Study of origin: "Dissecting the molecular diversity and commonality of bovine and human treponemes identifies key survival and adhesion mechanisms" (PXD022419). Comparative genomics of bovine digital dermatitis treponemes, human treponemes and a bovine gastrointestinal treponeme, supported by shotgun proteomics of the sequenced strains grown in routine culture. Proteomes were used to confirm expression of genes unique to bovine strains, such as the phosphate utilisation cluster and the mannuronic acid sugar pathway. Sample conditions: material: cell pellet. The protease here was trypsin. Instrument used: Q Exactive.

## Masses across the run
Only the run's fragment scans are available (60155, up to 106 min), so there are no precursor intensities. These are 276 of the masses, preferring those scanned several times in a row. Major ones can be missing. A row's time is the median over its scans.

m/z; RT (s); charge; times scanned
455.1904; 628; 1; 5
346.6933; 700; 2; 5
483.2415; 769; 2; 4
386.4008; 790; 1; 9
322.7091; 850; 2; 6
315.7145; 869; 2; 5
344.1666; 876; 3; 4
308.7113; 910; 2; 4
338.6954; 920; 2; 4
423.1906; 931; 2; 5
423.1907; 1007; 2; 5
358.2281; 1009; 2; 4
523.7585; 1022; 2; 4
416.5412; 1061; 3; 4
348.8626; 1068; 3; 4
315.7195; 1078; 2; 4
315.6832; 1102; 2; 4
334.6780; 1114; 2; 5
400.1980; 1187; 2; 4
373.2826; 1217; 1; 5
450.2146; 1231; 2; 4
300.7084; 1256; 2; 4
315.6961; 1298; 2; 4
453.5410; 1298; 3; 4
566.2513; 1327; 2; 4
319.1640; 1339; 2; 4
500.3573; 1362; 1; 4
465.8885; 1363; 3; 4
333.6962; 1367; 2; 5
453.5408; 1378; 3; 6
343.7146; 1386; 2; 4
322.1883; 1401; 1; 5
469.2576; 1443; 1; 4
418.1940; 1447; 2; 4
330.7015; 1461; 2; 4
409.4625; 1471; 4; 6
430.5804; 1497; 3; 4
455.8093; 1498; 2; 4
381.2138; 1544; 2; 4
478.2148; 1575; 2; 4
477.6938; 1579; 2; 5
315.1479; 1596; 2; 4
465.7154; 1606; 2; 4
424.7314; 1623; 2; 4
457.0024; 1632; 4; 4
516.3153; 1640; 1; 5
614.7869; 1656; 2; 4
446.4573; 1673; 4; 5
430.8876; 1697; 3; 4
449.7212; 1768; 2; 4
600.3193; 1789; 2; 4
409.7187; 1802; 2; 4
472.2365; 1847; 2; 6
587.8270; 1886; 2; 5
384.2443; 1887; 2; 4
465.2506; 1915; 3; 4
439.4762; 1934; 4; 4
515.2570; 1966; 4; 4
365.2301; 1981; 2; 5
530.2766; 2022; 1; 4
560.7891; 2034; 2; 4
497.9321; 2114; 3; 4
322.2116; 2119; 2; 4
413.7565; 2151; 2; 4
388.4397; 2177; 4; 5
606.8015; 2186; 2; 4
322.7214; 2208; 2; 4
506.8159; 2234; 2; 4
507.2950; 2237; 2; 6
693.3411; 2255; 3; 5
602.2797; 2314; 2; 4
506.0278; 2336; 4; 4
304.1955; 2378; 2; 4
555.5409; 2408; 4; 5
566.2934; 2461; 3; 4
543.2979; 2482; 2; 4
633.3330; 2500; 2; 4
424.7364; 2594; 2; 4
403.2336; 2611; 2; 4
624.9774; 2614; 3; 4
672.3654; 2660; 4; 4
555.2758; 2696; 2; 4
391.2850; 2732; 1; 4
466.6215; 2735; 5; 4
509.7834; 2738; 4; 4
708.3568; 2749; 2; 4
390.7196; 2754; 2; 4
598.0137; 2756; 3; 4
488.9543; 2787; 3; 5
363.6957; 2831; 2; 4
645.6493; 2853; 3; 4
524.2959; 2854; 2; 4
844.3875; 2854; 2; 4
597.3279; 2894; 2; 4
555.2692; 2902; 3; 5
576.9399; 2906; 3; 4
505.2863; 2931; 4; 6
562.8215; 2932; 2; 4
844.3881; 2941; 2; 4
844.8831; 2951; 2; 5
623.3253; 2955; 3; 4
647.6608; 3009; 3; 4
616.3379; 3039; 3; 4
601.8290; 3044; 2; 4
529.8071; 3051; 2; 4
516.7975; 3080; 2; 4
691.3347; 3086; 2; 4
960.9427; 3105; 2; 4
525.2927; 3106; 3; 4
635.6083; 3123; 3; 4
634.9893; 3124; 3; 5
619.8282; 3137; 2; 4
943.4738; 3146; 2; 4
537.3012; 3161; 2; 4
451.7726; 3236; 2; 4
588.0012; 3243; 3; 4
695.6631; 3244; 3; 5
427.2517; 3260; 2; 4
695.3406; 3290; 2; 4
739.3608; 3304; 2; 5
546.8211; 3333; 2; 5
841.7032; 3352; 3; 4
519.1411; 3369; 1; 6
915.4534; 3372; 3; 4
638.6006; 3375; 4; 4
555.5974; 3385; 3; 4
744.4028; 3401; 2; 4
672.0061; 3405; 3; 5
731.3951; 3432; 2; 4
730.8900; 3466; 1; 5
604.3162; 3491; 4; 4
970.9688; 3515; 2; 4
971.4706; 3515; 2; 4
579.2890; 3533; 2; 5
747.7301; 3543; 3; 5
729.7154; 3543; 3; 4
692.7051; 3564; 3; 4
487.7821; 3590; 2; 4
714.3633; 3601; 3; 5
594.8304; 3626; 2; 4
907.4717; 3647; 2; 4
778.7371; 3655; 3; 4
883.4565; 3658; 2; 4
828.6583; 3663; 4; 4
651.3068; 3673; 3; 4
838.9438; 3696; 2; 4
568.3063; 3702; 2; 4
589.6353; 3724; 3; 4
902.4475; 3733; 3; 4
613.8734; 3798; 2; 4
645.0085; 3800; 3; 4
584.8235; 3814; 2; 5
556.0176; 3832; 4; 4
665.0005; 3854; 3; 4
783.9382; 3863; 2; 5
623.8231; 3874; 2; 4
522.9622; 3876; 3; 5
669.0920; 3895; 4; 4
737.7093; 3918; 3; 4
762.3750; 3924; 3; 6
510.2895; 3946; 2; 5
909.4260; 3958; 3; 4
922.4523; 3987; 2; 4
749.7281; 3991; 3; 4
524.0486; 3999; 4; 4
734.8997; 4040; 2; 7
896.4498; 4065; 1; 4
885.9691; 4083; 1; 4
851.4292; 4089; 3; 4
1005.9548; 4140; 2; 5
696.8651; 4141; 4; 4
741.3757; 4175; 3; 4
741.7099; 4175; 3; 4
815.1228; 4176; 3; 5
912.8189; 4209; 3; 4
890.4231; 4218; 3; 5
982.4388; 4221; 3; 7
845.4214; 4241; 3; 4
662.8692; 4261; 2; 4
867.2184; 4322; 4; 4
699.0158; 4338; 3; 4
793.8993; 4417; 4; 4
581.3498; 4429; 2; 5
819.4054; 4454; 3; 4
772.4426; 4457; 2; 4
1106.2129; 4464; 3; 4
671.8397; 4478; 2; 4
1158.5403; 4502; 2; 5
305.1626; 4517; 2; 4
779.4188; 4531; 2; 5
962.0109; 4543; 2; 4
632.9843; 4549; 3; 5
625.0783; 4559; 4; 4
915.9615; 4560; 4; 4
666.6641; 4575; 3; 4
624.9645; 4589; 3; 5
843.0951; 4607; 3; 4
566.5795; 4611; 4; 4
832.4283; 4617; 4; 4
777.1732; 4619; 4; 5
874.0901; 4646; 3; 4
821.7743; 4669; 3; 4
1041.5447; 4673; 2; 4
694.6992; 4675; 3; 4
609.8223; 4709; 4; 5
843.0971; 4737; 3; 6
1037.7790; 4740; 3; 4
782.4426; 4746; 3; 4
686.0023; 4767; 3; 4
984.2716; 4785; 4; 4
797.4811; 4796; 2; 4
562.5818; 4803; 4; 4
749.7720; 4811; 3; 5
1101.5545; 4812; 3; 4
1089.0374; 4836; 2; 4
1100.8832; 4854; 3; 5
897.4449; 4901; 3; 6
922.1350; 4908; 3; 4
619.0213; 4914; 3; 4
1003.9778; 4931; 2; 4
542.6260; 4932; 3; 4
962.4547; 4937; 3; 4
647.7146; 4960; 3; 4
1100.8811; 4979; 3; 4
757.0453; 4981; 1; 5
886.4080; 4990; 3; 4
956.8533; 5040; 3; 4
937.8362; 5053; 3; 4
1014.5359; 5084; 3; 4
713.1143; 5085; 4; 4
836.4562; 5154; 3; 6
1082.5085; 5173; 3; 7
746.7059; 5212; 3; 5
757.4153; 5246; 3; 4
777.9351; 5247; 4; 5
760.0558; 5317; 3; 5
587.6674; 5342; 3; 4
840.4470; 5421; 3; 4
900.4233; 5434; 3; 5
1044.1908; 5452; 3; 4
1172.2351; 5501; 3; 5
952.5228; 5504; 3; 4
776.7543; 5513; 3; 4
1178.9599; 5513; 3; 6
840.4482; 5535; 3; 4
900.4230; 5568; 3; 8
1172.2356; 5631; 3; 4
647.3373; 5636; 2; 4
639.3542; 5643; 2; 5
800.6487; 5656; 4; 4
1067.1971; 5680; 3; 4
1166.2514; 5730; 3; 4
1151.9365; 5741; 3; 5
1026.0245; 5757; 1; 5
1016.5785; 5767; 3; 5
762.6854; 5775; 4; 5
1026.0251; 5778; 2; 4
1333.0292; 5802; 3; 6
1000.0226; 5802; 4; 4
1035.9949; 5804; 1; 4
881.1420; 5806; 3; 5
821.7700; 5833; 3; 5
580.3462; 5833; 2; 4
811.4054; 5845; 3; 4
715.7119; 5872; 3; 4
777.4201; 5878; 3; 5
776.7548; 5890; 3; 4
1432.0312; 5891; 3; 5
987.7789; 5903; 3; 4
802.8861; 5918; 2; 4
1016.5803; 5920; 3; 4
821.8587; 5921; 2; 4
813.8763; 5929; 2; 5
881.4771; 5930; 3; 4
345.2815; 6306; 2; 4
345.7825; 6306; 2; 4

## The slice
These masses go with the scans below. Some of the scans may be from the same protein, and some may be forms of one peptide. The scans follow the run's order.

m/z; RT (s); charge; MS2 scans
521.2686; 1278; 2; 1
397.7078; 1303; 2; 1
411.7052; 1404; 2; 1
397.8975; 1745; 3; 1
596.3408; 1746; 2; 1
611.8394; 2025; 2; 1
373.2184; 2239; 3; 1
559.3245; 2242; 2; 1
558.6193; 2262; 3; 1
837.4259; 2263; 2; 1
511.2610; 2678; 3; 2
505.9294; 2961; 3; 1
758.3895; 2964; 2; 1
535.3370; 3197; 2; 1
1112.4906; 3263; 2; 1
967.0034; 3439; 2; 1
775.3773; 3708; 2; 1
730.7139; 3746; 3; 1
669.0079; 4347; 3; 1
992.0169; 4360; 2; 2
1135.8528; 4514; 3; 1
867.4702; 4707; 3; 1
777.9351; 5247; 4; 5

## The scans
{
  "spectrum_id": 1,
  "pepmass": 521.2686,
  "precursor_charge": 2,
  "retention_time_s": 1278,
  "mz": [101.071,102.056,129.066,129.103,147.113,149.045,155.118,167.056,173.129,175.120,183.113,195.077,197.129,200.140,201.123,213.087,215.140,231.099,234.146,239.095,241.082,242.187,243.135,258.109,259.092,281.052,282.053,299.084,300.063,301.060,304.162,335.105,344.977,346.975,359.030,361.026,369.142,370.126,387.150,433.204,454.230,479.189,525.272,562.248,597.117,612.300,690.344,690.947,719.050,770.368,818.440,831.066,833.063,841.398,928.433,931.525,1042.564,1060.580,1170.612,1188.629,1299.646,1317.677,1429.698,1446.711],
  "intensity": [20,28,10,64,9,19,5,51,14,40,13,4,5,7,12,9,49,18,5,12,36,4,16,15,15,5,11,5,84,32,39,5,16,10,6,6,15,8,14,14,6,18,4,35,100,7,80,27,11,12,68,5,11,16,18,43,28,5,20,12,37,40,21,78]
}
Likeliest peptide: LSAGTSAGYSK
ID confidence: high
Peak identities:
* 129.103 = y1-H2O
* 147.113 = y1
* 173.129 = a2
* 183.113 = b2-H2O
* 201.123 = b2
* 234.146 = y2
* 454.230 = y4
* 525.272 = y5
* 612.300 = y6
* 770.368 = y8
* 841.398 = y9
* 928.433 = y10
Likely interfering peptide: IEEEQLKKEEER (3+, m/z 520.60): y1 175.120, b2 243.135, y2 304.162, y3 433.204, y4 562.248, y5 690.344, y6 818.440, y7 931.525, y9 1188.629, y11 1446.711

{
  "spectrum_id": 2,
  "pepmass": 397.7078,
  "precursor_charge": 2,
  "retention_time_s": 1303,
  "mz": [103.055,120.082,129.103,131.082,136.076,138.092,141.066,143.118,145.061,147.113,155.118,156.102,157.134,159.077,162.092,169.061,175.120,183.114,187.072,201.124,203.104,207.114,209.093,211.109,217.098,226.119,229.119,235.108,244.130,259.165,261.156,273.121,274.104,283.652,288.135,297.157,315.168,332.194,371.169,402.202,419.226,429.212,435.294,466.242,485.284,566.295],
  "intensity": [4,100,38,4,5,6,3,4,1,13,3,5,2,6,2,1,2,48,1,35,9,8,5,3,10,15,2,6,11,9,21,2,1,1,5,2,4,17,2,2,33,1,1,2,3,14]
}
Likeliest peptide: EVFSANK
ID confidence: very high
Peak identities:
* 120.082 = immonium F
* 129.103 = y1-H2O
* 131.082 = SA-CO internal
* 141.066 = SA-H2O internal
* 147.113 = y1
* 159.077 = SA internal
* 201.124 = a2
* 207.114 = FS-CO internal
* 211.109 = b2-H2O
* 217.098 = FS-H2O internal
* 229.119 = b2
* 235.108 = FS internal
* 244.130 = y2-NH3
* 261.156 = y2
* 273.121 = SAN internal
* 283.652 = y5 2+
* 315.168 = y3-NH3
* 332.194 = y3
* 402.202 = y4-NH3
* 419.226 = y4
* 566.295 = y5

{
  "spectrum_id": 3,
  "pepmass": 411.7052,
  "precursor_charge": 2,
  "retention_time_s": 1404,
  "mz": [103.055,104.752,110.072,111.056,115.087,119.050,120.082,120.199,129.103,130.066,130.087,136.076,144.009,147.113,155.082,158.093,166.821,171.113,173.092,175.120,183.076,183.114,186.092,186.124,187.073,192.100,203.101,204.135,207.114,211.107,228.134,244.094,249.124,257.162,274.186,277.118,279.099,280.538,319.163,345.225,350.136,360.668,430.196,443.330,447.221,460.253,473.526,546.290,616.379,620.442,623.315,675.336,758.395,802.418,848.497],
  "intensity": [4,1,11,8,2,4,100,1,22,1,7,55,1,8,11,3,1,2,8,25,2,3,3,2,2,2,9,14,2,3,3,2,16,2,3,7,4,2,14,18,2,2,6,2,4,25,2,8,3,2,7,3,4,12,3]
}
Likeliest peptide: FEVQDGK
ID confidence: very high
Peak identities:
* 120.082 = immonium F
* 129.103 = y1-H2O
* 130.087 = y1-NH3
* 147.113 = y1
* 186.124 = y2-H2O
* 204.135 = y2
* 249.124 = a2
* 277.118 = b2
* 319.163 = y3
* 430.196 = y4-NH3
* 447.221 = y4
* 546.290 = y5
* 675.336 = y6

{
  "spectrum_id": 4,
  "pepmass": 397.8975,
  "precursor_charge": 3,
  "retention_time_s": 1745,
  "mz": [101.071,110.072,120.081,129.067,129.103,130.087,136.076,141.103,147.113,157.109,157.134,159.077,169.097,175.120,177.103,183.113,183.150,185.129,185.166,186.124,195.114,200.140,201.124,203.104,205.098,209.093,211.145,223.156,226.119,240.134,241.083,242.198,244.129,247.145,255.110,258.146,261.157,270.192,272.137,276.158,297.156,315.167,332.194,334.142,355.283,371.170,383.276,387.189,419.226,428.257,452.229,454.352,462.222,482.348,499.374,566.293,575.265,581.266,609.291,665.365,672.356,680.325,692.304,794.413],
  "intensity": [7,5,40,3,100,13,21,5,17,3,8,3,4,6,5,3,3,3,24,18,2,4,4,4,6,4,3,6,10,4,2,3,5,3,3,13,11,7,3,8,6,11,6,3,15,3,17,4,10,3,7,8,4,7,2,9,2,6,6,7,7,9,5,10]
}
Against scan 2, the neutral mass is about 397.27 Da heavier. Shared peaks include scan 2's y1, y2, y3, y4 and y5.
Likeliest peptide: VIGKEVFSANK
ID confidence: very high
Peak identities:
* 120.081 = immonium F
* 129.103 = y1-H2O
* 130.087 = y1-NH3
* 147.113 = y1
* 185.166 = a2
* 244.129 = y2-NH3
* 261.157 = y2
* 315.167 = y3-NH3
* 332.194 = y3
* 419.226 = y4
* 566.293 = y5
* 665.365 = y6
* 794.413 = y7

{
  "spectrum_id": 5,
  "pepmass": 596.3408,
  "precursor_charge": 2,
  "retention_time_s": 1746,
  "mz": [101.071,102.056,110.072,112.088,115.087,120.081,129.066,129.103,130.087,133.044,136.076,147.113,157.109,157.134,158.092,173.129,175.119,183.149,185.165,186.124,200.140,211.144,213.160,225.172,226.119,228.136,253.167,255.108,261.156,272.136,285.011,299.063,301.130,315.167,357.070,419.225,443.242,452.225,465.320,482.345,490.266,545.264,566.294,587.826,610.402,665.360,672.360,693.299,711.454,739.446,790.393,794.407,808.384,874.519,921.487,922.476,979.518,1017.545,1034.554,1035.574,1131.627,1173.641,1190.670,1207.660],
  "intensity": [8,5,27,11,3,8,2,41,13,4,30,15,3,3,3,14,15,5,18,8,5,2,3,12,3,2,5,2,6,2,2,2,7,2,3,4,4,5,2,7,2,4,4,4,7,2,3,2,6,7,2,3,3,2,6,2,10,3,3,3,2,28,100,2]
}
Same neutral mass as scan 4, at another charge and at about the same time. The peaks in common include scan 4's y1, y2, y4, y5, y6 and y7.
Likeliest peptide: VIGKEVFSANK
ID confidence: high
Peak identities:
* 102.056 = immonium E
* 120.081 = immonium F
* 129.103 = y1-H2O
* 130.087 = y1-NH3
* 147.113 = y1
* 185.165 = a2
* 213.160 = b2
* 261.156 = y2
* 315.167 = y3-NH3
* 419.225 = y4
* 490.266 = y9 2+
* 566.294 = y5
* 587.826 = p-NH3 2+
* 665.360 = y6
* 794.407 = y7
* 979.518 = y9
Likely interfering peptide: RLIVQEYNR (2+, m/z 595.84): y1 175.119, y3 452.225, b4 482.345, b5 610.402, b6 739.446

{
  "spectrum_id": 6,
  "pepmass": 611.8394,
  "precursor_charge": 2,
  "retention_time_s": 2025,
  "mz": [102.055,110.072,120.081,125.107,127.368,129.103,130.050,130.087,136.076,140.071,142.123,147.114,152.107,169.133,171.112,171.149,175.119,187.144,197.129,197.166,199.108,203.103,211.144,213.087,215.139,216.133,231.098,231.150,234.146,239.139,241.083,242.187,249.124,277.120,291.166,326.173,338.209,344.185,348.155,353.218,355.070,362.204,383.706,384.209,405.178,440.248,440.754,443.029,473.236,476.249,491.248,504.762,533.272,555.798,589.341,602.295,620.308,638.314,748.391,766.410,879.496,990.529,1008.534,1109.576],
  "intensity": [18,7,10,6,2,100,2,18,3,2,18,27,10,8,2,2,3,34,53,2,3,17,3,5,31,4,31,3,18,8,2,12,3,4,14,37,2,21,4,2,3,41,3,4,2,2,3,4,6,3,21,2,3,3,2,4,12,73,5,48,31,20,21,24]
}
Likeliest peptide: LTELKFEAGSK
ID confidence: very high
Peak identities:
* 102.055 = immonium E
* 120.081 = immonium F
* 129.103 = y1-H2O
* 130.087 = y1-NH3
* 147.114 = y1
* 187.144 = a2
* 197.129 = b2-H2O
* 203.103 = TE-CO internal
* 213.087 = TE-H2O internal
* 215.139 = b2
* 216.133 = y2-H2O
* 231.098 = TE internal
* 234.146 = y2
* 242.187 = LK internal
* 249.124 = FE-CO internal
* 277.120 = FE internal
* 291.166 = y3
* 326.173 = b3-H2O
* 344.185 = b3
* 348.155 = FEA internal
* 362.204 = y4
* 383.706 = y7 2+
* 405.178 = FEAG internal
* 440.248 = y8 2+
* 473.236 = y5-H2O
* 476.249 = KFEA internal
* 491.248 = y5
* 504.762 = y9 2+
* 620.308 = y6-H2O
* 638.314 = y6
* 748.391 = y7-H2O
* 766.410 = y7
* 879.496 = y8
* 990.529 = y9-H2O
* 1008.534 = y9
* 1109.576 = y10

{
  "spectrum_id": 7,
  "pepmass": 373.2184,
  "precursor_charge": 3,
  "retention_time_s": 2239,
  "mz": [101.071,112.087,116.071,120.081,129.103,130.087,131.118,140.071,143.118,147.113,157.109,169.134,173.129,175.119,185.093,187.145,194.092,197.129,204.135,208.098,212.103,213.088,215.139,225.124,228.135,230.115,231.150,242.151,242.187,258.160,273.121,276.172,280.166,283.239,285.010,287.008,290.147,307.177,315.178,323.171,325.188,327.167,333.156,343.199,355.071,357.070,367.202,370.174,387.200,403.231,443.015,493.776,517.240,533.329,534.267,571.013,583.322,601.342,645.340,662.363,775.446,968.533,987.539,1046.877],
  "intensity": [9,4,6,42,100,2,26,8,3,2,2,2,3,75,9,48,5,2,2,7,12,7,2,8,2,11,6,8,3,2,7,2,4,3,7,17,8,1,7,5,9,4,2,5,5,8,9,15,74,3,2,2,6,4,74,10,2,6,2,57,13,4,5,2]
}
Likeliest peptide: LQTIKFPDR
ID confidence: very high
Peak identities:
* 101.071 = immonium Q
* 112.087 = immonium R-NH3
* 120.081 = immonium F
* 157.109 = y1-H2O
* 175.119 = y1
* 185.093 = PD-CO internal
* 187.145 = TI-CO internal
* 197.129 = TI-H2O internal
* 212.103 = QT-H2O internal
* 213.088 = PD internal
* 215.139 = TI internal
* 225.124 = b2-NH3
* 230.115 = QT internal
* 242.151 = b2
* 242.187 = IK internal
* 273.121 = y2-NH3
* 276.172 = KF internal
* 290.147 = y2
* 323.171 = y5-NH3 2+
* 325.188 = b3-H2O
* 343.199 = b3
* 370.174 = y3-NH3
* 387.200 = y3
* 493.776 = y8-H2O 2+
* 517.240 = y4-NH3
* 534.267 = y4
* 645.340 = y5-NH3
* 662.363 = y5
* 775.446 = y6

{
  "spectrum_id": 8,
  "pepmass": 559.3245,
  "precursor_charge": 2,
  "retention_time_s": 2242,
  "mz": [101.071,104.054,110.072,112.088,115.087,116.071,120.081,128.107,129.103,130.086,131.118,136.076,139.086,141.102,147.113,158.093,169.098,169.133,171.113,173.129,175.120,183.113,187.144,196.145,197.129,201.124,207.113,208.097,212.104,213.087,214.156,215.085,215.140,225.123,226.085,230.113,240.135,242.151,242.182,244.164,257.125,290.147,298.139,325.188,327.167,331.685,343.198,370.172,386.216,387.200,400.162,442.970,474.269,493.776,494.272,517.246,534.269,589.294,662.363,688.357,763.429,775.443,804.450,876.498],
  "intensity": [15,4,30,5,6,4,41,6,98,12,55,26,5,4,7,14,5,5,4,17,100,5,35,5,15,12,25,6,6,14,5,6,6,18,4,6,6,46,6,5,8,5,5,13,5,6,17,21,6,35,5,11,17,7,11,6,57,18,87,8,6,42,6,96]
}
Same neutral mass as scan 7, at another charge and at about the same time. Recurring here: scan 7's b2, b3, y1, y2, y3, y4, y5 and y6.
Likeliest peptide: LQTIKFPDR
ID confidence: very high
Peak identities:
* 101.071 = immonium Q
* 112.088 = immonium R-NH3
* 120.081 = immonium F
* 158.093 = y1-NH3
* 175.120 = y1
* 187.144 = TI-CO internal
* 197.129 = TI-H2O internal
* 212.104 = QT-H2O internal
* 213.087 = PD internal
* 214.156 = a2
* 215.140 = TI internal
* 225.123 = b2-NH3
* 230.113 = QT internal
* 242.151 = b2
* 290.147 = y2
* 325.188 = b3-H2O
* 331.685 = y5 2+
* 343.198 = b3
* 370.172 = y3-NH3
* 387.200 = y3
* 493.776 = y8-H2O 2+
* 494.272 = y8-NH3 2+
* 517.246 = y4-NH3
* 534.269 = y4
* 662.363 = y5
* 775.443 = y6
* 876.498 = y7

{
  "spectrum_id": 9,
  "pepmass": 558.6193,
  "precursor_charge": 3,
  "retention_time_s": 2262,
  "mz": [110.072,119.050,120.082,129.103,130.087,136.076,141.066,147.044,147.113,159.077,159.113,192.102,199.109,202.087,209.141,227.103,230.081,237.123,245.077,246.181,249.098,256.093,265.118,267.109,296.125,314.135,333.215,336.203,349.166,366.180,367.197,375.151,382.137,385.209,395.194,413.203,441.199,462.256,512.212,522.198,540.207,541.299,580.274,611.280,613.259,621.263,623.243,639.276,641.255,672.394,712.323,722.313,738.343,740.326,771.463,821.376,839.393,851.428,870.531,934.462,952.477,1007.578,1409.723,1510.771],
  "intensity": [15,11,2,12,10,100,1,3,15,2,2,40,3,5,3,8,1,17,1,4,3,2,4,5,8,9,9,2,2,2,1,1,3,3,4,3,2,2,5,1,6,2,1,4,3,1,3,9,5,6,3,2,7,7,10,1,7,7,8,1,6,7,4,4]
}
Likeliest peptide: YTGTDEHVVIPESVK
ID confidence: very high
Peak identities:
* 110.072 = immonium H
* 129.103 = y1-H2O
* 130.087 = y1-NH3
* 136.076 = immonium Y
* 141.066 = TG-H2O internal
* 147.113 = y1
* 159.077 = TG internal
* 199.109 = PE-CO internal
* 227.103 = PE internal
* 237.123 = a2
* 245.077 = DE internal
* 246.181 = y2
* 249.098 = EH-H2O internal
* 265.118 = b2
* 267.109 = EH internal
* 296.125 = PES-H2O internal
* 314.135 = PES internal
* 333.215 = y3
* 336.203 = HVV internal
* 366.180 = EHV internal
* 375.151 = TGTD internal
* 382.137 = DEH internal
* 413.203 = PESV internal
* 462.256 = y4
* 541.299 = y5-H2O
* 672.394 = y6
* 771.463 = y7
* 870.531 = y8
* 1007.578 = y9
* 1409.723 = y13
* 1510.771 = y14

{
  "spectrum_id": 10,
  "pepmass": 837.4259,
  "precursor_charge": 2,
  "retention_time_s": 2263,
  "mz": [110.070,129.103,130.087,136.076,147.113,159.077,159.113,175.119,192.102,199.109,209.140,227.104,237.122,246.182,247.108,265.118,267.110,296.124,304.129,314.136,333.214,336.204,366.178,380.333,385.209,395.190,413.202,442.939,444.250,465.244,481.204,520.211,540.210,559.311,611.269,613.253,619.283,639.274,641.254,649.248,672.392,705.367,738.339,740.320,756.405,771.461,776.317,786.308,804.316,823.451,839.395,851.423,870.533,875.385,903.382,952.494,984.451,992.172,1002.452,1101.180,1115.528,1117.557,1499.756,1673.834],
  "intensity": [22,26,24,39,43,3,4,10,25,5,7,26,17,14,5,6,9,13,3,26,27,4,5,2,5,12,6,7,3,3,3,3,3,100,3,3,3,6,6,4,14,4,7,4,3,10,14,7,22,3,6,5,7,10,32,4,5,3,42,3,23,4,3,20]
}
Same neutral mass as scan 9, at another charge and at about the same time. Shared peaks include that scan's b2, y1, y2, y3, y6, y7 and y8.
Likeliest peptide: YTGTDEHVVIPESVK
ID confidence: very high
Peak identities:
* 110.070 = immonium H
* 129.103 = y1-H2O
* 130.087 = y1-NH3
* 136.076 = immonium Y
* 147.113 = y1
* 159.077 = TG internal
* 199.109 = PE-CO internal
* 227.104 = PE internal
* 237.122 = a2
* 246.182 = y2
* 247.108 = b2-H2O
* 265.118 = b2
* 267.110 = EH internal
* 296.124 = PES-H2O internal
* 304.129 = b3-H2O
* 314.136 = PES internal
* 333.214 = y3
* 336.204 = HVV internal
* 366.178 = EHV internal
* 413.202 = PESV internal
* 444.250 = y4-H2O
* 465.244 = EHVV internal
* 481.204 = DEHV internal
* 559.311 = y5
* 649.248 = b6-H2O
* 672.392 = y6
* 705.367 = y13 2+
* 771.461 = y7
* 776.317 = a7
* 786.308 = b7-H2O
* 804.316 = b7
* 870.533 = y8
* 875.385 = a8
* 903.382 = b8
* 984.451 = b9-H2O
* 1002.452 = b9
* 1115.528 = b10
* 1673.834 = p

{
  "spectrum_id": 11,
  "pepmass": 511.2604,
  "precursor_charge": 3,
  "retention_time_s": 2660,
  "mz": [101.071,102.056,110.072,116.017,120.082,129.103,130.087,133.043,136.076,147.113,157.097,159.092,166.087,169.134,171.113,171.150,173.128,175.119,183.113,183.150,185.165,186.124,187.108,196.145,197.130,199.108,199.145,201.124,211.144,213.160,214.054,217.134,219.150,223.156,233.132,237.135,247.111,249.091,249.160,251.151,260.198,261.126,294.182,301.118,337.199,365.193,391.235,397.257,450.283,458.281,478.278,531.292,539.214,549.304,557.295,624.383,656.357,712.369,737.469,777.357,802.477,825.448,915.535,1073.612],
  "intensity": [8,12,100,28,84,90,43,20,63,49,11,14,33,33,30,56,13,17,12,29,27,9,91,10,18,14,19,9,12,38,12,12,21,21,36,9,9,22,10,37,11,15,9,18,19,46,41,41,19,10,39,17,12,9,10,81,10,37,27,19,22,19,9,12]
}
Likeliest peptide: TM(+15.99)SEGC(+57.02)LLGAVHLK
ID confidence: high
Peak identities:
* 102.056 = immonium E
* 110.072 = immonium H
* 129.103 = y1-H2O
* 130.087 = y1-NH3
* 133.043 = immonium C(cam)
* 147.113 = y1
* 249.091 = b2
* 260.198 = y2
* 365.193 = GAVH internal
* 397.257 = y3
* 624.383 = y6
* 737.469 = y7

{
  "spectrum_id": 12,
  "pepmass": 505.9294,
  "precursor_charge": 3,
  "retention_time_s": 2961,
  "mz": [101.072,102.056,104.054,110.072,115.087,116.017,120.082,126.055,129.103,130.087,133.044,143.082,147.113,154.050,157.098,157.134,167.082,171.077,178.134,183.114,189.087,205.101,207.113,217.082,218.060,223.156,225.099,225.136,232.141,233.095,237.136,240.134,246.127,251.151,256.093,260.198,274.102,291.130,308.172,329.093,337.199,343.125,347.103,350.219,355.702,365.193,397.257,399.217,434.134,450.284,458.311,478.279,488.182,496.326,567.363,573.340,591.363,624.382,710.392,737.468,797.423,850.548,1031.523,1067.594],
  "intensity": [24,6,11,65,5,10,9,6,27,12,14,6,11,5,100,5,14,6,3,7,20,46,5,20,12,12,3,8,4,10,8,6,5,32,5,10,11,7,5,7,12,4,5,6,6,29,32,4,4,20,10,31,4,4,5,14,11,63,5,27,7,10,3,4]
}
Relative to scan 11, the neutral mass is about 15.99 Da lighter. Shared peaks include that scan's y1, y2, y3, y6 and y7. Shifted by that mass: scan 11's b2 to 233.095.
Likeliest peptide: TMSEGC(+57.02)LLGAVHLK
ID confidence: very high
Peak identities:
* 102.056 = immonium E
* 104.054 = immonium M
* 110.072 = immonium H
* 129.103 = y1-H2O
* 130.087 = y1-NH3
* 133.044 = immonium C(cam)
* 147.113 = y1
* 205.101 = a2
* 233.095 = b2
* 256.093 = SEG-H2O internal
* 260.198 = y2
* 274.102 = SEG internal
* 308.172 = AVH internal
* 329.093 = EGC(+57.02)-H2O internal
* 347.103 = EGC(+57.02) internal
* 350.219 = VHL internal
* 365.193 = GAVH internal
* 397.257 = y3
* 434.134 = SEGC(+57.02) internal
* 488.182 = b5-H2O
* 496.326 = y4
* 567.363 = y5
* 624.382 = y6
* 737.468 = y7
* 850.548 = y8
* 1067.594 = y10
Likely interfering peptide: QMQVSFSHDLLGR (3+, m/z 506.59): y2 232.141, y4 458.311, y5 573.340, y6 710.392, y7 797.423, y9 1031.523

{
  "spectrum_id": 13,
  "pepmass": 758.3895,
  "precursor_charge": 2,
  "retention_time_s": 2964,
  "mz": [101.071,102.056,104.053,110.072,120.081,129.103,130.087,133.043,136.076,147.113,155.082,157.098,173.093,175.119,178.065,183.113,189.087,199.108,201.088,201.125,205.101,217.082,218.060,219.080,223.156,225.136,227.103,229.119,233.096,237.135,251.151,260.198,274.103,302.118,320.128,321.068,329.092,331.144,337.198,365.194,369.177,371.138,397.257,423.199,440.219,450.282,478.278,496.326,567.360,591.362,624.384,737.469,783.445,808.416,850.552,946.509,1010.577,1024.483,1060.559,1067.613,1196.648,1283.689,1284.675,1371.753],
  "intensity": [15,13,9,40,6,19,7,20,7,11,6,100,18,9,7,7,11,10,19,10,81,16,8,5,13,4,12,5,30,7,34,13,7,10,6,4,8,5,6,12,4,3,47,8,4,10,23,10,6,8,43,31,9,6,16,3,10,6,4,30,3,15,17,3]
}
The same neutral mass as scan 12, at another charge and at about the same time. The peaks in common include that scan's y2, y3, y4, y5, y6, y7, y8 and y10.
Likeliest peptide: TMSEGC(+57.02)LLGAVHLK
ID confidence: very high
Peak identities:
* 102.056 = immonium E
* 104.053 = immonium M
* 110.072 = immonium H
* 129.103 = y1-H2O
* 130.087 = y1-NH3
* 133.043 = immonium C(cam)
* 147.113 = y1
* 189.087 = SE-CO internal
* 205.101 = a2
* 217.082 = SE internal
* 218.060 = GC(+57.02) internal
* 219.080 = MS internal
* 223.156 = HL-CO internal
* 233.096 = b2
* 237.135 = VH internal
* 251.151 = HL internal
* 260.198 = y2
* 274.103 = SEG internal
* 302.118 = b3-H2O
* 320.128 = b3
* 331.144 = GC(+57.02)L internal
* 365.194 = GAVH internal
* 397.257 = y3
* 496.326 = y4
* 567.360 = y5
* 624.384 = y6
* 737.469 = y7
* 850.552 = y8
* 1010.577 = y9
* 1067.613 = y10
* 1196.648 = y11
* 1283.689 = y12

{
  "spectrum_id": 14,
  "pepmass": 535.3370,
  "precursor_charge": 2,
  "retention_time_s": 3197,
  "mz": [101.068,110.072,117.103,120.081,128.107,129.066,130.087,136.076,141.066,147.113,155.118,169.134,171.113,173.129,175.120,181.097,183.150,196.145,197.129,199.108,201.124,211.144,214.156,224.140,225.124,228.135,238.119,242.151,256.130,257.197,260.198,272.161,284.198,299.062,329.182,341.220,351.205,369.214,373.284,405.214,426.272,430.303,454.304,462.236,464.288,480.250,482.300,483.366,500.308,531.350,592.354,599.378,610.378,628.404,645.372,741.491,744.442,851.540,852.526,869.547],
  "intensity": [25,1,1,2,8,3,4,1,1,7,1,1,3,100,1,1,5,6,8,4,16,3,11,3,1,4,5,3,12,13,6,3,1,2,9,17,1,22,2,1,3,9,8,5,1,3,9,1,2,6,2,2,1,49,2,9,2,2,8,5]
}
Likeliest peptide: TVQLPTGLLK
ID confidence: very high
Peak identities:
* 130.087 = y1-NH3
* 147.113 = y1
* 171.113 = GL internal
* 173.129 = a2
* 181.097 = PT-H2O internal
* 183.150 = LP-CO internal
* 199.108 = PT internal
* 201.124 = b2
* 211.144 = LP internal
* 214.156 = QL-CO internal
* 228.135 = VQ internal
* 238.119 = PTG-H2O internal
* 242.151 = QL internal
* 256.130 = PTG internal
* 260.198 = y2
* 272.161 = TGL internal
* 284.198 = GLL internal
* 329.182 = b3
* 341.220 = VQL internal
* 369.214 = LPTG internal
* 373.284 = y3
* 426.272 = y8-H2O 2+
* 430.303 = y4
* 482.300 = PTGLL internal
* 531.350 = y5
* 628.404 = y6
* 741.491 = y7
* 851.540 = y8-H2O
* 852.526 = y8-NH3
* 869.547 = y8

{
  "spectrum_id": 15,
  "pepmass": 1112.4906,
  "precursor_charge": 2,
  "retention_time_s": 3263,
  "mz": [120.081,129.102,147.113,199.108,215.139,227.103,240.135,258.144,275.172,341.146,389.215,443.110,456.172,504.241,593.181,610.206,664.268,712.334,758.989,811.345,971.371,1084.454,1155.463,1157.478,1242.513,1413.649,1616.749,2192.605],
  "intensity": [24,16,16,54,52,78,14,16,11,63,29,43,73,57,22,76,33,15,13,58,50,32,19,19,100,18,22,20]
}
Likeliest peptide: EIPENDNGISALC(+57.02)FC(+57.02)DNQK
ID confidence: very high
Peak identities:
* 120.081 = immonium F
* 129.102 = y1-H2O
* 147.113 = y1
* 199.108 = PE-CO internal
* 215.139 = a2
* 227.103 = PE internal
* 258.144 = y2-NH3
* 275.172 = y2
* 341.146 = PEN internal
* 389.215 = y3
* 456.172 = PEND internal
* 504.241 = y4
* 664.268 = y5
* 811.345 = y6
* 971.371 = y7
* 1084.454 = y8

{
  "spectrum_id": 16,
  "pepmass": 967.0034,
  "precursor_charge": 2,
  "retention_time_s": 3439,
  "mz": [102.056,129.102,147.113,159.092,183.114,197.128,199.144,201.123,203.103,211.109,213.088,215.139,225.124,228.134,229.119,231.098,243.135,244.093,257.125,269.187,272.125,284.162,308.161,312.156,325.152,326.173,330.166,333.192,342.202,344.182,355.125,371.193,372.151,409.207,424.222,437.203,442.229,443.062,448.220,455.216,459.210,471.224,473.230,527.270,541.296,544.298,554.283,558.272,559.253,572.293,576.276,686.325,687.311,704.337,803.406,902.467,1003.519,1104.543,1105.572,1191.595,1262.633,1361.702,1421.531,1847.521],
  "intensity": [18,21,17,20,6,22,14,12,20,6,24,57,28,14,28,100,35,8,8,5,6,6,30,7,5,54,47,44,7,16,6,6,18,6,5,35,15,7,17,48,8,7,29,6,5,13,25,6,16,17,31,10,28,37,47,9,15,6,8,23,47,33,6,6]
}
Likeliest peptide: ELTEVVASTTVVQQDWK
ID confidence: very high
Peak identities:
* 102.056 = a1
* 129.102 = y1-H2O
* 147.113 = y1
* 159.092 = immonium W
* 183.114 = TV-H2O internal
* 199.144 = VV internal
* 201.123 = TV internal
* 203.103 = TT internal
* 211.109 = EV-H2O internal
* 213.088 = TE-H2O internal
* 215.139 = a2
* 225.124 = b2-H2O
* 228.134 = VQ internal
* 229.119 = EV internal
* 231.098 = TE internal
* 243.135 = b2
* 244.093 = QD internal
* 257.125 = QQ internal
* 312.156 = TEV-H2O internal
* 326.173 = b3-H2O
* 330.166 = TEV internal
* 333.192 = y2
* 344.182 = b3
* 372.151 = QQD internal
* 448.220 = y3
* 455.216 = b4-H2O
* 473.230 = b4
* 544.298 = a5
* 554.283 = b5-H2O
* 558.272 = y4-H2O
* 559.253 = y4-NH3
* 572.293 = b5
* 576.276 = y4
* 686.325 = y5-H2O
* 687.311 = y5-NH3
* 704.337 = y5
* 803.406 = y6
* 902.467 = y7
* 1003.519 = y8
* 1191.595 = y10
* 1262.633 = y11
* 1361.702 = y12

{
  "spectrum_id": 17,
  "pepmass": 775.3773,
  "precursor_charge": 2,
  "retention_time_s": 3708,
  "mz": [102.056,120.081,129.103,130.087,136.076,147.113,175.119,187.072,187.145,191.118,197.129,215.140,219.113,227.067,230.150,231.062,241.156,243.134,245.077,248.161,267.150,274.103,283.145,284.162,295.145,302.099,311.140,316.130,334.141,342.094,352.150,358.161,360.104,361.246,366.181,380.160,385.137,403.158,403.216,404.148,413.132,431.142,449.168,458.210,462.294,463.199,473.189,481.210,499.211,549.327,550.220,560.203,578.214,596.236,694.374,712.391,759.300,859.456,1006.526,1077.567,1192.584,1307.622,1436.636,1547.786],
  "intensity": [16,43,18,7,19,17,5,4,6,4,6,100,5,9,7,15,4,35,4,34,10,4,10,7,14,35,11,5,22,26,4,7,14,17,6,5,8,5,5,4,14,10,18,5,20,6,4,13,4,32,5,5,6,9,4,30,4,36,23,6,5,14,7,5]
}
Likeliest peptide: IEDDAFFYSTLTK
ID confidence: very high
Peak identities:
* 102.056 = immonium E
* 120.081 = immonium F
* 129.103 = y1-H2O
* 130.087 = y1-NH3
* 136.076 = immonium Y
* 147.113 = y1
* 187.072 = DA internal
* 191.118 = AF-CO internal
* 215.140 = a2
* 219.113 = AF internal
* 227.067 = ED-H2O internal
* 230.150 = y2-H2O
* 231.062 = DD internal
* 243.134 = b2
* 245.077 = ED internal
* 248.161 = y2
* 267.150 = FF-CO internal
* 283.145 = FY-CO internal
* 295.145 = FF internal
* 302.099 = DDA internal
* 311.140 = FY internal
* 334.141 = DAF internal
* 342.094 = EDD-H2O internal
* 352.150 = YST internal
* 358.161 = b3
* 360.104 = EDD internal
* 361.246 = y3
* 366.181 = AFF internal
* 403.216 = STLT internal
* 431.142 = EDDA internal
* 449.168 = DDAF internal
* 458.210 = FFY internal
* 462.294 = y4
* 473.189 = b4
* 481.210 = DAFF internal
* 549.327 = y5
* 694.374 = y6-H2O
* 712.391 = y6
* 859.456 = y7
* 1006.526 = y8
* 1077.567 = y9
* 1192.584 = y10
* 1307.622 = y11

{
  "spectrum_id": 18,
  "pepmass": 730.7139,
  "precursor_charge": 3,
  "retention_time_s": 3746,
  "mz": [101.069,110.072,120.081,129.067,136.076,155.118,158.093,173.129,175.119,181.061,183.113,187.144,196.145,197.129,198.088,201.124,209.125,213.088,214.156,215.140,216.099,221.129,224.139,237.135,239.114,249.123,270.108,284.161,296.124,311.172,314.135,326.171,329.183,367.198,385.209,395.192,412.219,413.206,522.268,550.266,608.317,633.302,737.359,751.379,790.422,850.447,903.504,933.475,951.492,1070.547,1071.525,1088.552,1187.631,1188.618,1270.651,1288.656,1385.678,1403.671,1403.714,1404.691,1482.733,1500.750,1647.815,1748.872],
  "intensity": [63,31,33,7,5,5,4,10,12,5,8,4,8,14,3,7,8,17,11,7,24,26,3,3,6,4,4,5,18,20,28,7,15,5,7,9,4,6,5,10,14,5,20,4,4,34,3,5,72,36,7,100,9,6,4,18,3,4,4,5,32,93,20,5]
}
Likeliest peptide: LSQITFPDTVHTIETNAFR
ID confidence: very high
Peak identities:
* 110.072 = immonium H
* 120.081 = immonium F
* 158.093 = y1-NH3
* 173.129 = a2
* 175.119 = y1
* 183.113 = b2-H2O
* 187.144 = IT-CO internal
* 197.129 = IT-H2O internal
* 198.088 = SQ-H2O internal
* 201.124 = b2
* 213.088 = PD internal
* 215.140 = IT internal
* 216.099 = SQ internal
* 221.129 = TF-CO internal
* 237.135 = VH internal
* 239.114 = HT internal
* 249.123 = TF internal
* 296.124 = PDT-H2O internal
* 311.172 = b3-H2O
* 314.135 = PDT internal
* 329.183 = b3
* 413.206 = PDTV internal
* 550.266 = PDTVH internal
* 608.317 = y5
* 737.359 = y6
* 850.447 = y7
* 933.475 = y8-H2O
* 951.492 = y8
* 1070.547 = y9-H2O
* 1071.525 = y9-NH3
* 1088.552 = y9
* 1187.631 = y10
* 1270.651 = y11-H2O
* 1385.678 = y12-H2O
* 1482.733 = y13-H2O
* 1500.750 = y13
* 1647.815 = y14
* 1748.872 = y15

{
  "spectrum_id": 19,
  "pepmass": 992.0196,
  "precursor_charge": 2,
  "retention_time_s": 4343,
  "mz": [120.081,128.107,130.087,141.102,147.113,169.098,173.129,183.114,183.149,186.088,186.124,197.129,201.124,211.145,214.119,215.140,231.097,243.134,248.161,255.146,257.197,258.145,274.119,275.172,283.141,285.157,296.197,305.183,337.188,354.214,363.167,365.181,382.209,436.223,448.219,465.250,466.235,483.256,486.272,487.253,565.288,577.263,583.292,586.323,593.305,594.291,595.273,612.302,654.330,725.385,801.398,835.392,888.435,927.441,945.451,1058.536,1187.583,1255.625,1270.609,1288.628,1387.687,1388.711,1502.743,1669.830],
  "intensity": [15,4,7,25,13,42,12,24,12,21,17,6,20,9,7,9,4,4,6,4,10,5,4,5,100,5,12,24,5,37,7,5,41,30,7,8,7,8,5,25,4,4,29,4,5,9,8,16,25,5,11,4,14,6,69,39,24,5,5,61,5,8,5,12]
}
Likeliest peptide: VTIPANVTEIGSFAFMGTK
ID confidence: very high
Peak identities:
* 120.081 = immonium F
* 130.087 = y1-NH3
* 141.102 = PA-CO internal
* 147.113 = y1
* 169.098 = PA internal
* 173.129 = a2
* 183.114 = b2-H2O
* 183.149 = IP-CO internal
* 186.088 = AN internal
* 186.124 = NV-CO internal
* 197.129 = TI-H2O internal
* 201.124 = b2
* 211.145 = IP internal
* 214.119 = NV internal
* 215.140 = TI internal
* 231.097 = TE internal
* 243.134 = EI internal
* 248.161 = y2
* 258.145 = IGS internal
* 283.141 = PAN internal
* 285.157 = ANV internal
* 296.197 = b3-H2O
* 305.183 = y3
* 363.167 = GSFA internal
* 382.209 = PANV internal
* 436.223 = y4
* 483.256 = PANVT internal
* 583.292 = y5
* 594.291 = y11 2+
* 612.302 = PANVTE internal
* 654.330 = y6
* 801.398 = y7
* 888.435 = y8
* 927.441 = y9-H2O
* 945.451 = y9
* 1058.536 = y10
* 1187.583 = y11
* 1270.609 = y12-H2O
* 1288.628 = y12
* 1387.687 = y13
* 1669.830 = y16

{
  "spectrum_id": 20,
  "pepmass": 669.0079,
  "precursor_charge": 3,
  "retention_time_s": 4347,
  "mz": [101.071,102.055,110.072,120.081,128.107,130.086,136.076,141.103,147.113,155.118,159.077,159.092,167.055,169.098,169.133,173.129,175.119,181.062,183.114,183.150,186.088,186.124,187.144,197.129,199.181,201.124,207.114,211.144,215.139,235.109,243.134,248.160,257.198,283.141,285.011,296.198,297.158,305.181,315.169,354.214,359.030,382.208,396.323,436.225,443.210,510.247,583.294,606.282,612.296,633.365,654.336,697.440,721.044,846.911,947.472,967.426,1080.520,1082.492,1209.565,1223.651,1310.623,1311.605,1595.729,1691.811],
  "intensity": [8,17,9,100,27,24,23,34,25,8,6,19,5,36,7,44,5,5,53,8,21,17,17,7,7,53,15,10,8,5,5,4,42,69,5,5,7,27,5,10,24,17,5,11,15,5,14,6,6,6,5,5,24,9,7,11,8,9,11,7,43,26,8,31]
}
Against scan 19, this peptide measures about 21.98 Da heavier. Shared peaks include that scan's b2, y1, y2, y3, y4, y5 and y6. Shifted by that mass: scan 19's y11 to 1209.565, y12 to 1310.623, y16 to 1691.811.
Likeliest peptide: VTIPANVTEIGSFAFMGTK with a sodium ion in place of a proton (+21.982 Da) (unlocalised)
ID confidence: high
Peak identities:
* 120.081 = immonium F
* 130.086 = y1-NH3
* 141.103 = PA-CO internal
* 147.113 = y1
* 159.077 = GT internal
* 169.098 = PA internal
* 173.129 = a2
* 183.114 = b2-H2O
* 183.150 = IP-CO internal
* 186.088 = AN internal
* 187.144 = TI-CO internal
* 197.129 = TI-H2O internal
* 201.124 = b2
* 207.114 = SF-CO internal
* 211.144 = IP internal
* 215.139 = TI internal
* 235.109 = SF internal
* 248.160 = y2
* 283.141 = y5-H2O 2+
* 296.198 = b3-H2O
* 297.158 = NVT-H2O internal
* 305.181 = y3
* 315.169 = NVT internal
* 382.208 = PANV internal
* 436.225 = y4
* 583.294 = y5
* 654.336 = y6
* 947.472 = b9
* 1209.565 = y11
* 1310.623 = y12
* 1691.811 = y16

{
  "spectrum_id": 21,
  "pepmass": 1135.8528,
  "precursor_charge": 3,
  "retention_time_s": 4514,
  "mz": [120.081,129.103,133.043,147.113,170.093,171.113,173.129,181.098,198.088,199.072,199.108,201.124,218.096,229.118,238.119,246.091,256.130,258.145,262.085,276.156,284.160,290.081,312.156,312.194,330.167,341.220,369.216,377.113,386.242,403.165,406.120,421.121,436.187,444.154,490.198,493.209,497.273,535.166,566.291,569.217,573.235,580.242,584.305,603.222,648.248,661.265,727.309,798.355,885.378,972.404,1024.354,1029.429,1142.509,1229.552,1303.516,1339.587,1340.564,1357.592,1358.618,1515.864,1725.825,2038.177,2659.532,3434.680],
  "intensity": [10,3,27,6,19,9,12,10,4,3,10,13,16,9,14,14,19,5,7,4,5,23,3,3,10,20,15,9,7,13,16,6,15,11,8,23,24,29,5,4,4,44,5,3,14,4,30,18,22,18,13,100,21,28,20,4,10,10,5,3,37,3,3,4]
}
Likeliest peptide: NMC(+57.02)EIC(+57.02)TDLTTVELPTGLQSIGSSAFSGC(+57.02)EK
ID confidence: very high
Peak identities:
* 120.081 = immonium F
* 129.103 = y1-H2O
* 133.043 = immonium C(cam)
* 147.113 = y1
* 171.113 = GL internal
* 173.129 = TV-CO internal
* 181.098 = PT-H2O internal
* 199.108 = PT internal
* 201.124 = TV internal
* 218.096 = a2
* 229.118 = DL internal
* 238.119 = PTG-H2O internal
* 246.091 = b2
* 256.130 = PTG internal
* 258.145 = y2-H2O
* 262.085 = C(+57.02)T internal
* 276.156 = y2
* 290.081 = C(+57.02)E internal
* 312.156 = TDL-H2O internal
* 312.194 = LPT internal
* 330.167 = TDL internal
* 369.216 = LPTG internal
* 377.113 = C(+57.02)TD internal
* 403.165 = C(+57.02)EI internal
* 406.120 = b3
* 421.121 = MC(+57.02)E internal
* 436.187 = y3
* 490.198 = IC(+57.02)TD internal
* 493.209 = y4
* 497.273 = PTGLQ internal
* 535.166 = b4
* 580.242 = y5
* 584.305 = PTGLQS internal
* 648.248 = b5
* 727.309 = y6
* 798.355 = y7
* 885.378 = y8
* 972.404 = y9
* 1024.354 = b8
* 1029.429 = y10
* 1142.509 = y11
* 1229.552 = y12
* 1339.587 = y13-H2O
* 1340.564 = y13-NH3
* 1357.592 = y13
* 1725.825 = y17

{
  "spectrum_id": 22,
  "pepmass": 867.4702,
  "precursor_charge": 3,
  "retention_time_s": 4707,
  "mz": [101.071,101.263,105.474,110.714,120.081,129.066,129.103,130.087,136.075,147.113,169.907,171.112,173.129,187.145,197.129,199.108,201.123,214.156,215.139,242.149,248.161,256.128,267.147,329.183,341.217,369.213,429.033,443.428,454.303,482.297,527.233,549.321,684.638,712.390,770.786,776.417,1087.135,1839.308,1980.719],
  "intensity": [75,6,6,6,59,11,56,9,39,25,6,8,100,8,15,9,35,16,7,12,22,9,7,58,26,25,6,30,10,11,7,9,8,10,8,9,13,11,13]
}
Relative to scan 17, this peptide measures about 1050.65 Da heavier. Recurring here: that scan's y1, y2, y5 and y6.
Likeliest peptide: TVQLPTGLLKIEDDAFFYSTLTK
ID confidence: high
Peak identities:
* 101.071 = immonium Q
* 120.081 = immonium F
* 129.103 = y1-H2O
* 130.087 = y1-NH3
* 136.075 = immonium Y
* 147.113 = y1
* 171.112 = GL internal
* 173.129 = a2
* 187.145 = TL-CO internal
* 197.129 = TL-H2O internal
* 199.108 = PT internal
* 201.123 = b2
* 214.156 = QL-CO internal
* 215.139 = TL internal
* 242.149 = QL internal
* 248.161 = y2
* 256.128 = PTG internal
* 329.183 = b3
* 341.217 = VQL internal
* 369.213 = LPTG internal
* 482.297 = PTGLL internal
* 549.321 = y5
* 712.390 = y6

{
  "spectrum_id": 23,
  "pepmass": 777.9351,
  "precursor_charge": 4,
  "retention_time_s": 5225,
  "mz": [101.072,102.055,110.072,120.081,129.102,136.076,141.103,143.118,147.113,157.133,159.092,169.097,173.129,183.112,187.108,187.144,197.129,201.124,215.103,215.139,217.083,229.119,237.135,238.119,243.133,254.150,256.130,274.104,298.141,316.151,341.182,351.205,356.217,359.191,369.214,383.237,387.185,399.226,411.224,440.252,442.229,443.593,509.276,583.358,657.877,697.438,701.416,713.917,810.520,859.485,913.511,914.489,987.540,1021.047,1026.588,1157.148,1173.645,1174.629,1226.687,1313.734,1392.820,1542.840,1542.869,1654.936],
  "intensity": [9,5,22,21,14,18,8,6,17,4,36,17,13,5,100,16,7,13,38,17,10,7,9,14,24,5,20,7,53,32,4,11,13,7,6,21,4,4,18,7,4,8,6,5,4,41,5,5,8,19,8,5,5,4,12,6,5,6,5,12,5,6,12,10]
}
Likeliest peptide: DVTLPASIASISEGIIDLSSITDKVTVHVK
ID confidence: high
Peak identities:
* 102.055 = immonium E
* 110.072 = immonium H
* 129.102 = y1-H2O
* 141.103 = PA-CO internal
* 147.113 = y1
* 169.097 = PA internal
* 173.129 = VT-CO internal
* 183.112 = VT-H2O internal
* 187.108 = a2
* 187.144 = TL-CO internal
* 197.129 = TL-H2O internal
* 201.124 = VT internal
* 215.103 = b2
* 215.139 = TL internal
* 217.083 = SE internal
* 229.119 = ID internal
* 237.135 = VH internal
* 238.119 = PAS-H2O internal
* 256.130 = PAS internal
* 274.104 = SEG internal
* 298.141 = b3-H2O
* 316.151 = b3
* 359.191 = SIAS internal
* 369.214 = LPAS internal
* 383.237 = y3
* 387.185 = ISEG internal
* 399.226 = GIID internal
* 411.224 = b4-H2O
* 440.252 = PASIA internal
* 583.358 = y5
* 713.917 = y13 2+
* 810.520 = y7
* 1021.047 = y19 2+
* 1026.588 = y9
* 1226.687 = y11
* 1313.734 = y12
* 1654.936 = y15

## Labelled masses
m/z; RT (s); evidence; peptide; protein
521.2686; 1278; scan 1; LSAGTSAGYSK; Uncharacterized protein (A0A0B7GUZ9)
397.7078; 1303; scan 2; EVFSANK; Uncharacterized protein (A0A0B7GUZ9)
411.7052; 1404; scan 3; FEVQDGK; Uncharacterized protein (A0A0B7GUZ9)
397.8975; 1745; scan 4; VIGKEVFSANK; Uncharacterized protein (A0A0B7GUZ9)
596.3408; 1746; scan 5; VIGKEVFSANK; Uncharacterized protein (A0A0B7GUZ9)
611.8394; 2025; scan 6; LTELKFEAGSK; Uncharacterized protein (A0A0B7GUZ9)
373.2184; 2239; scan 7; LQTIKFPDR; Uncharacterized protein (A0A0B7GUZ9)
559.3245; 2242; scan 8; LQTIKFPDR; Uncharacterized protein (A0A0B7GUZ9)
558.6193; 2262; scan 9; YTGTDEHVVIPESVK; Uncharacterized protein (A0A0B7GUZ9)
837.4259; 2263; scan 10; YTGTDEHVVIPESVK; Uncharacterized protein (A0A0B7GUZ9)
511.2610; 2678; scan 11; TM(+15.99)SEGC(+57.02)LLGAVHLK; Uncharacterized protein (A0A0B7GUZ9)
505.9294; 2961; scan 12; TMSEGC(+57.02)LLGAVHLK; Uncharacterized protein (A0A0B7GUZ9)
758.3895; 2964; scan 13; TMSEGC(+57.02)LLGAVHLK; Uncharacterized protein (A0A0B7GUZ9)
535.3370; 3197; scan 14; TVQLPTGLLK; Uncharacterized protein (A0A0B7GUZ9)
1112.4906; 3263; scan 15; EIPENDNGISALC(+57.02)FC(+57.02)DNQK; Uncharacterized protein (A0A0B7GUZ9)
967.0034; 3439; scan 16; ELTEVVASTTVVQQDWK; Uncharacterized protein (A0A0B7GUZ9)
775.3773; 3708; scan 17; IEDDAFFYSTLTK; Uncharacterized protein (A0A0B7GUZ9)
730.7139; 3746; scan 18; LSQITFPDTVHTIETNAFR; Uncharacterized protein (A0A0B7GUZ9)
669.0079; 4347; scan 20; VTIPANVTEIGSFAFMGTK with a sodium ion in place of a proton (+21.982 Da); the site is not settled; Uncharacterized protein (A0A0B7GUZ9)
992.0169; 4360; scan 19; VTIPANVTEIGSFAFMGTK; Uncharacterized protein (A0A0B7GUZ9)
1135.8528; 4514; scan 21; NMC(+57.02)EIC(+57.02)TDLTTVELPTGLQSIGSSAFSGC(+57.02)EK; Uncharacterized protein (A0A0B7GUZ9)
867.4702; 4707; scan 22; TVQLPTGLLKIEDDAFFYSTLTK; Uncharacterized protein (A0A0B7GUZ9)
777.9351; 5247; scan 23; DVTLPASIASISEGIIDLSSITDKVTVHVK; Uncharacterized protein (A0A0B7GUZ9)

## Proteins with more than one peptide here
- Scans 1, 2, 3, 4, 5, 6, 7, 8, 9, 10, 11, 12, 13, 14, 15, 16, 17, 18, 19, 20, 21, 22 and 23: 17 peptides of Uncharacterized protein (TPHV1_370014, A0A0B7GUZ9, Treponema phagedenis). These scans cover residues 23-33, 63-69, 73-98, 102-154, 161-210, 236-280 and 283-326 of its 381 residues.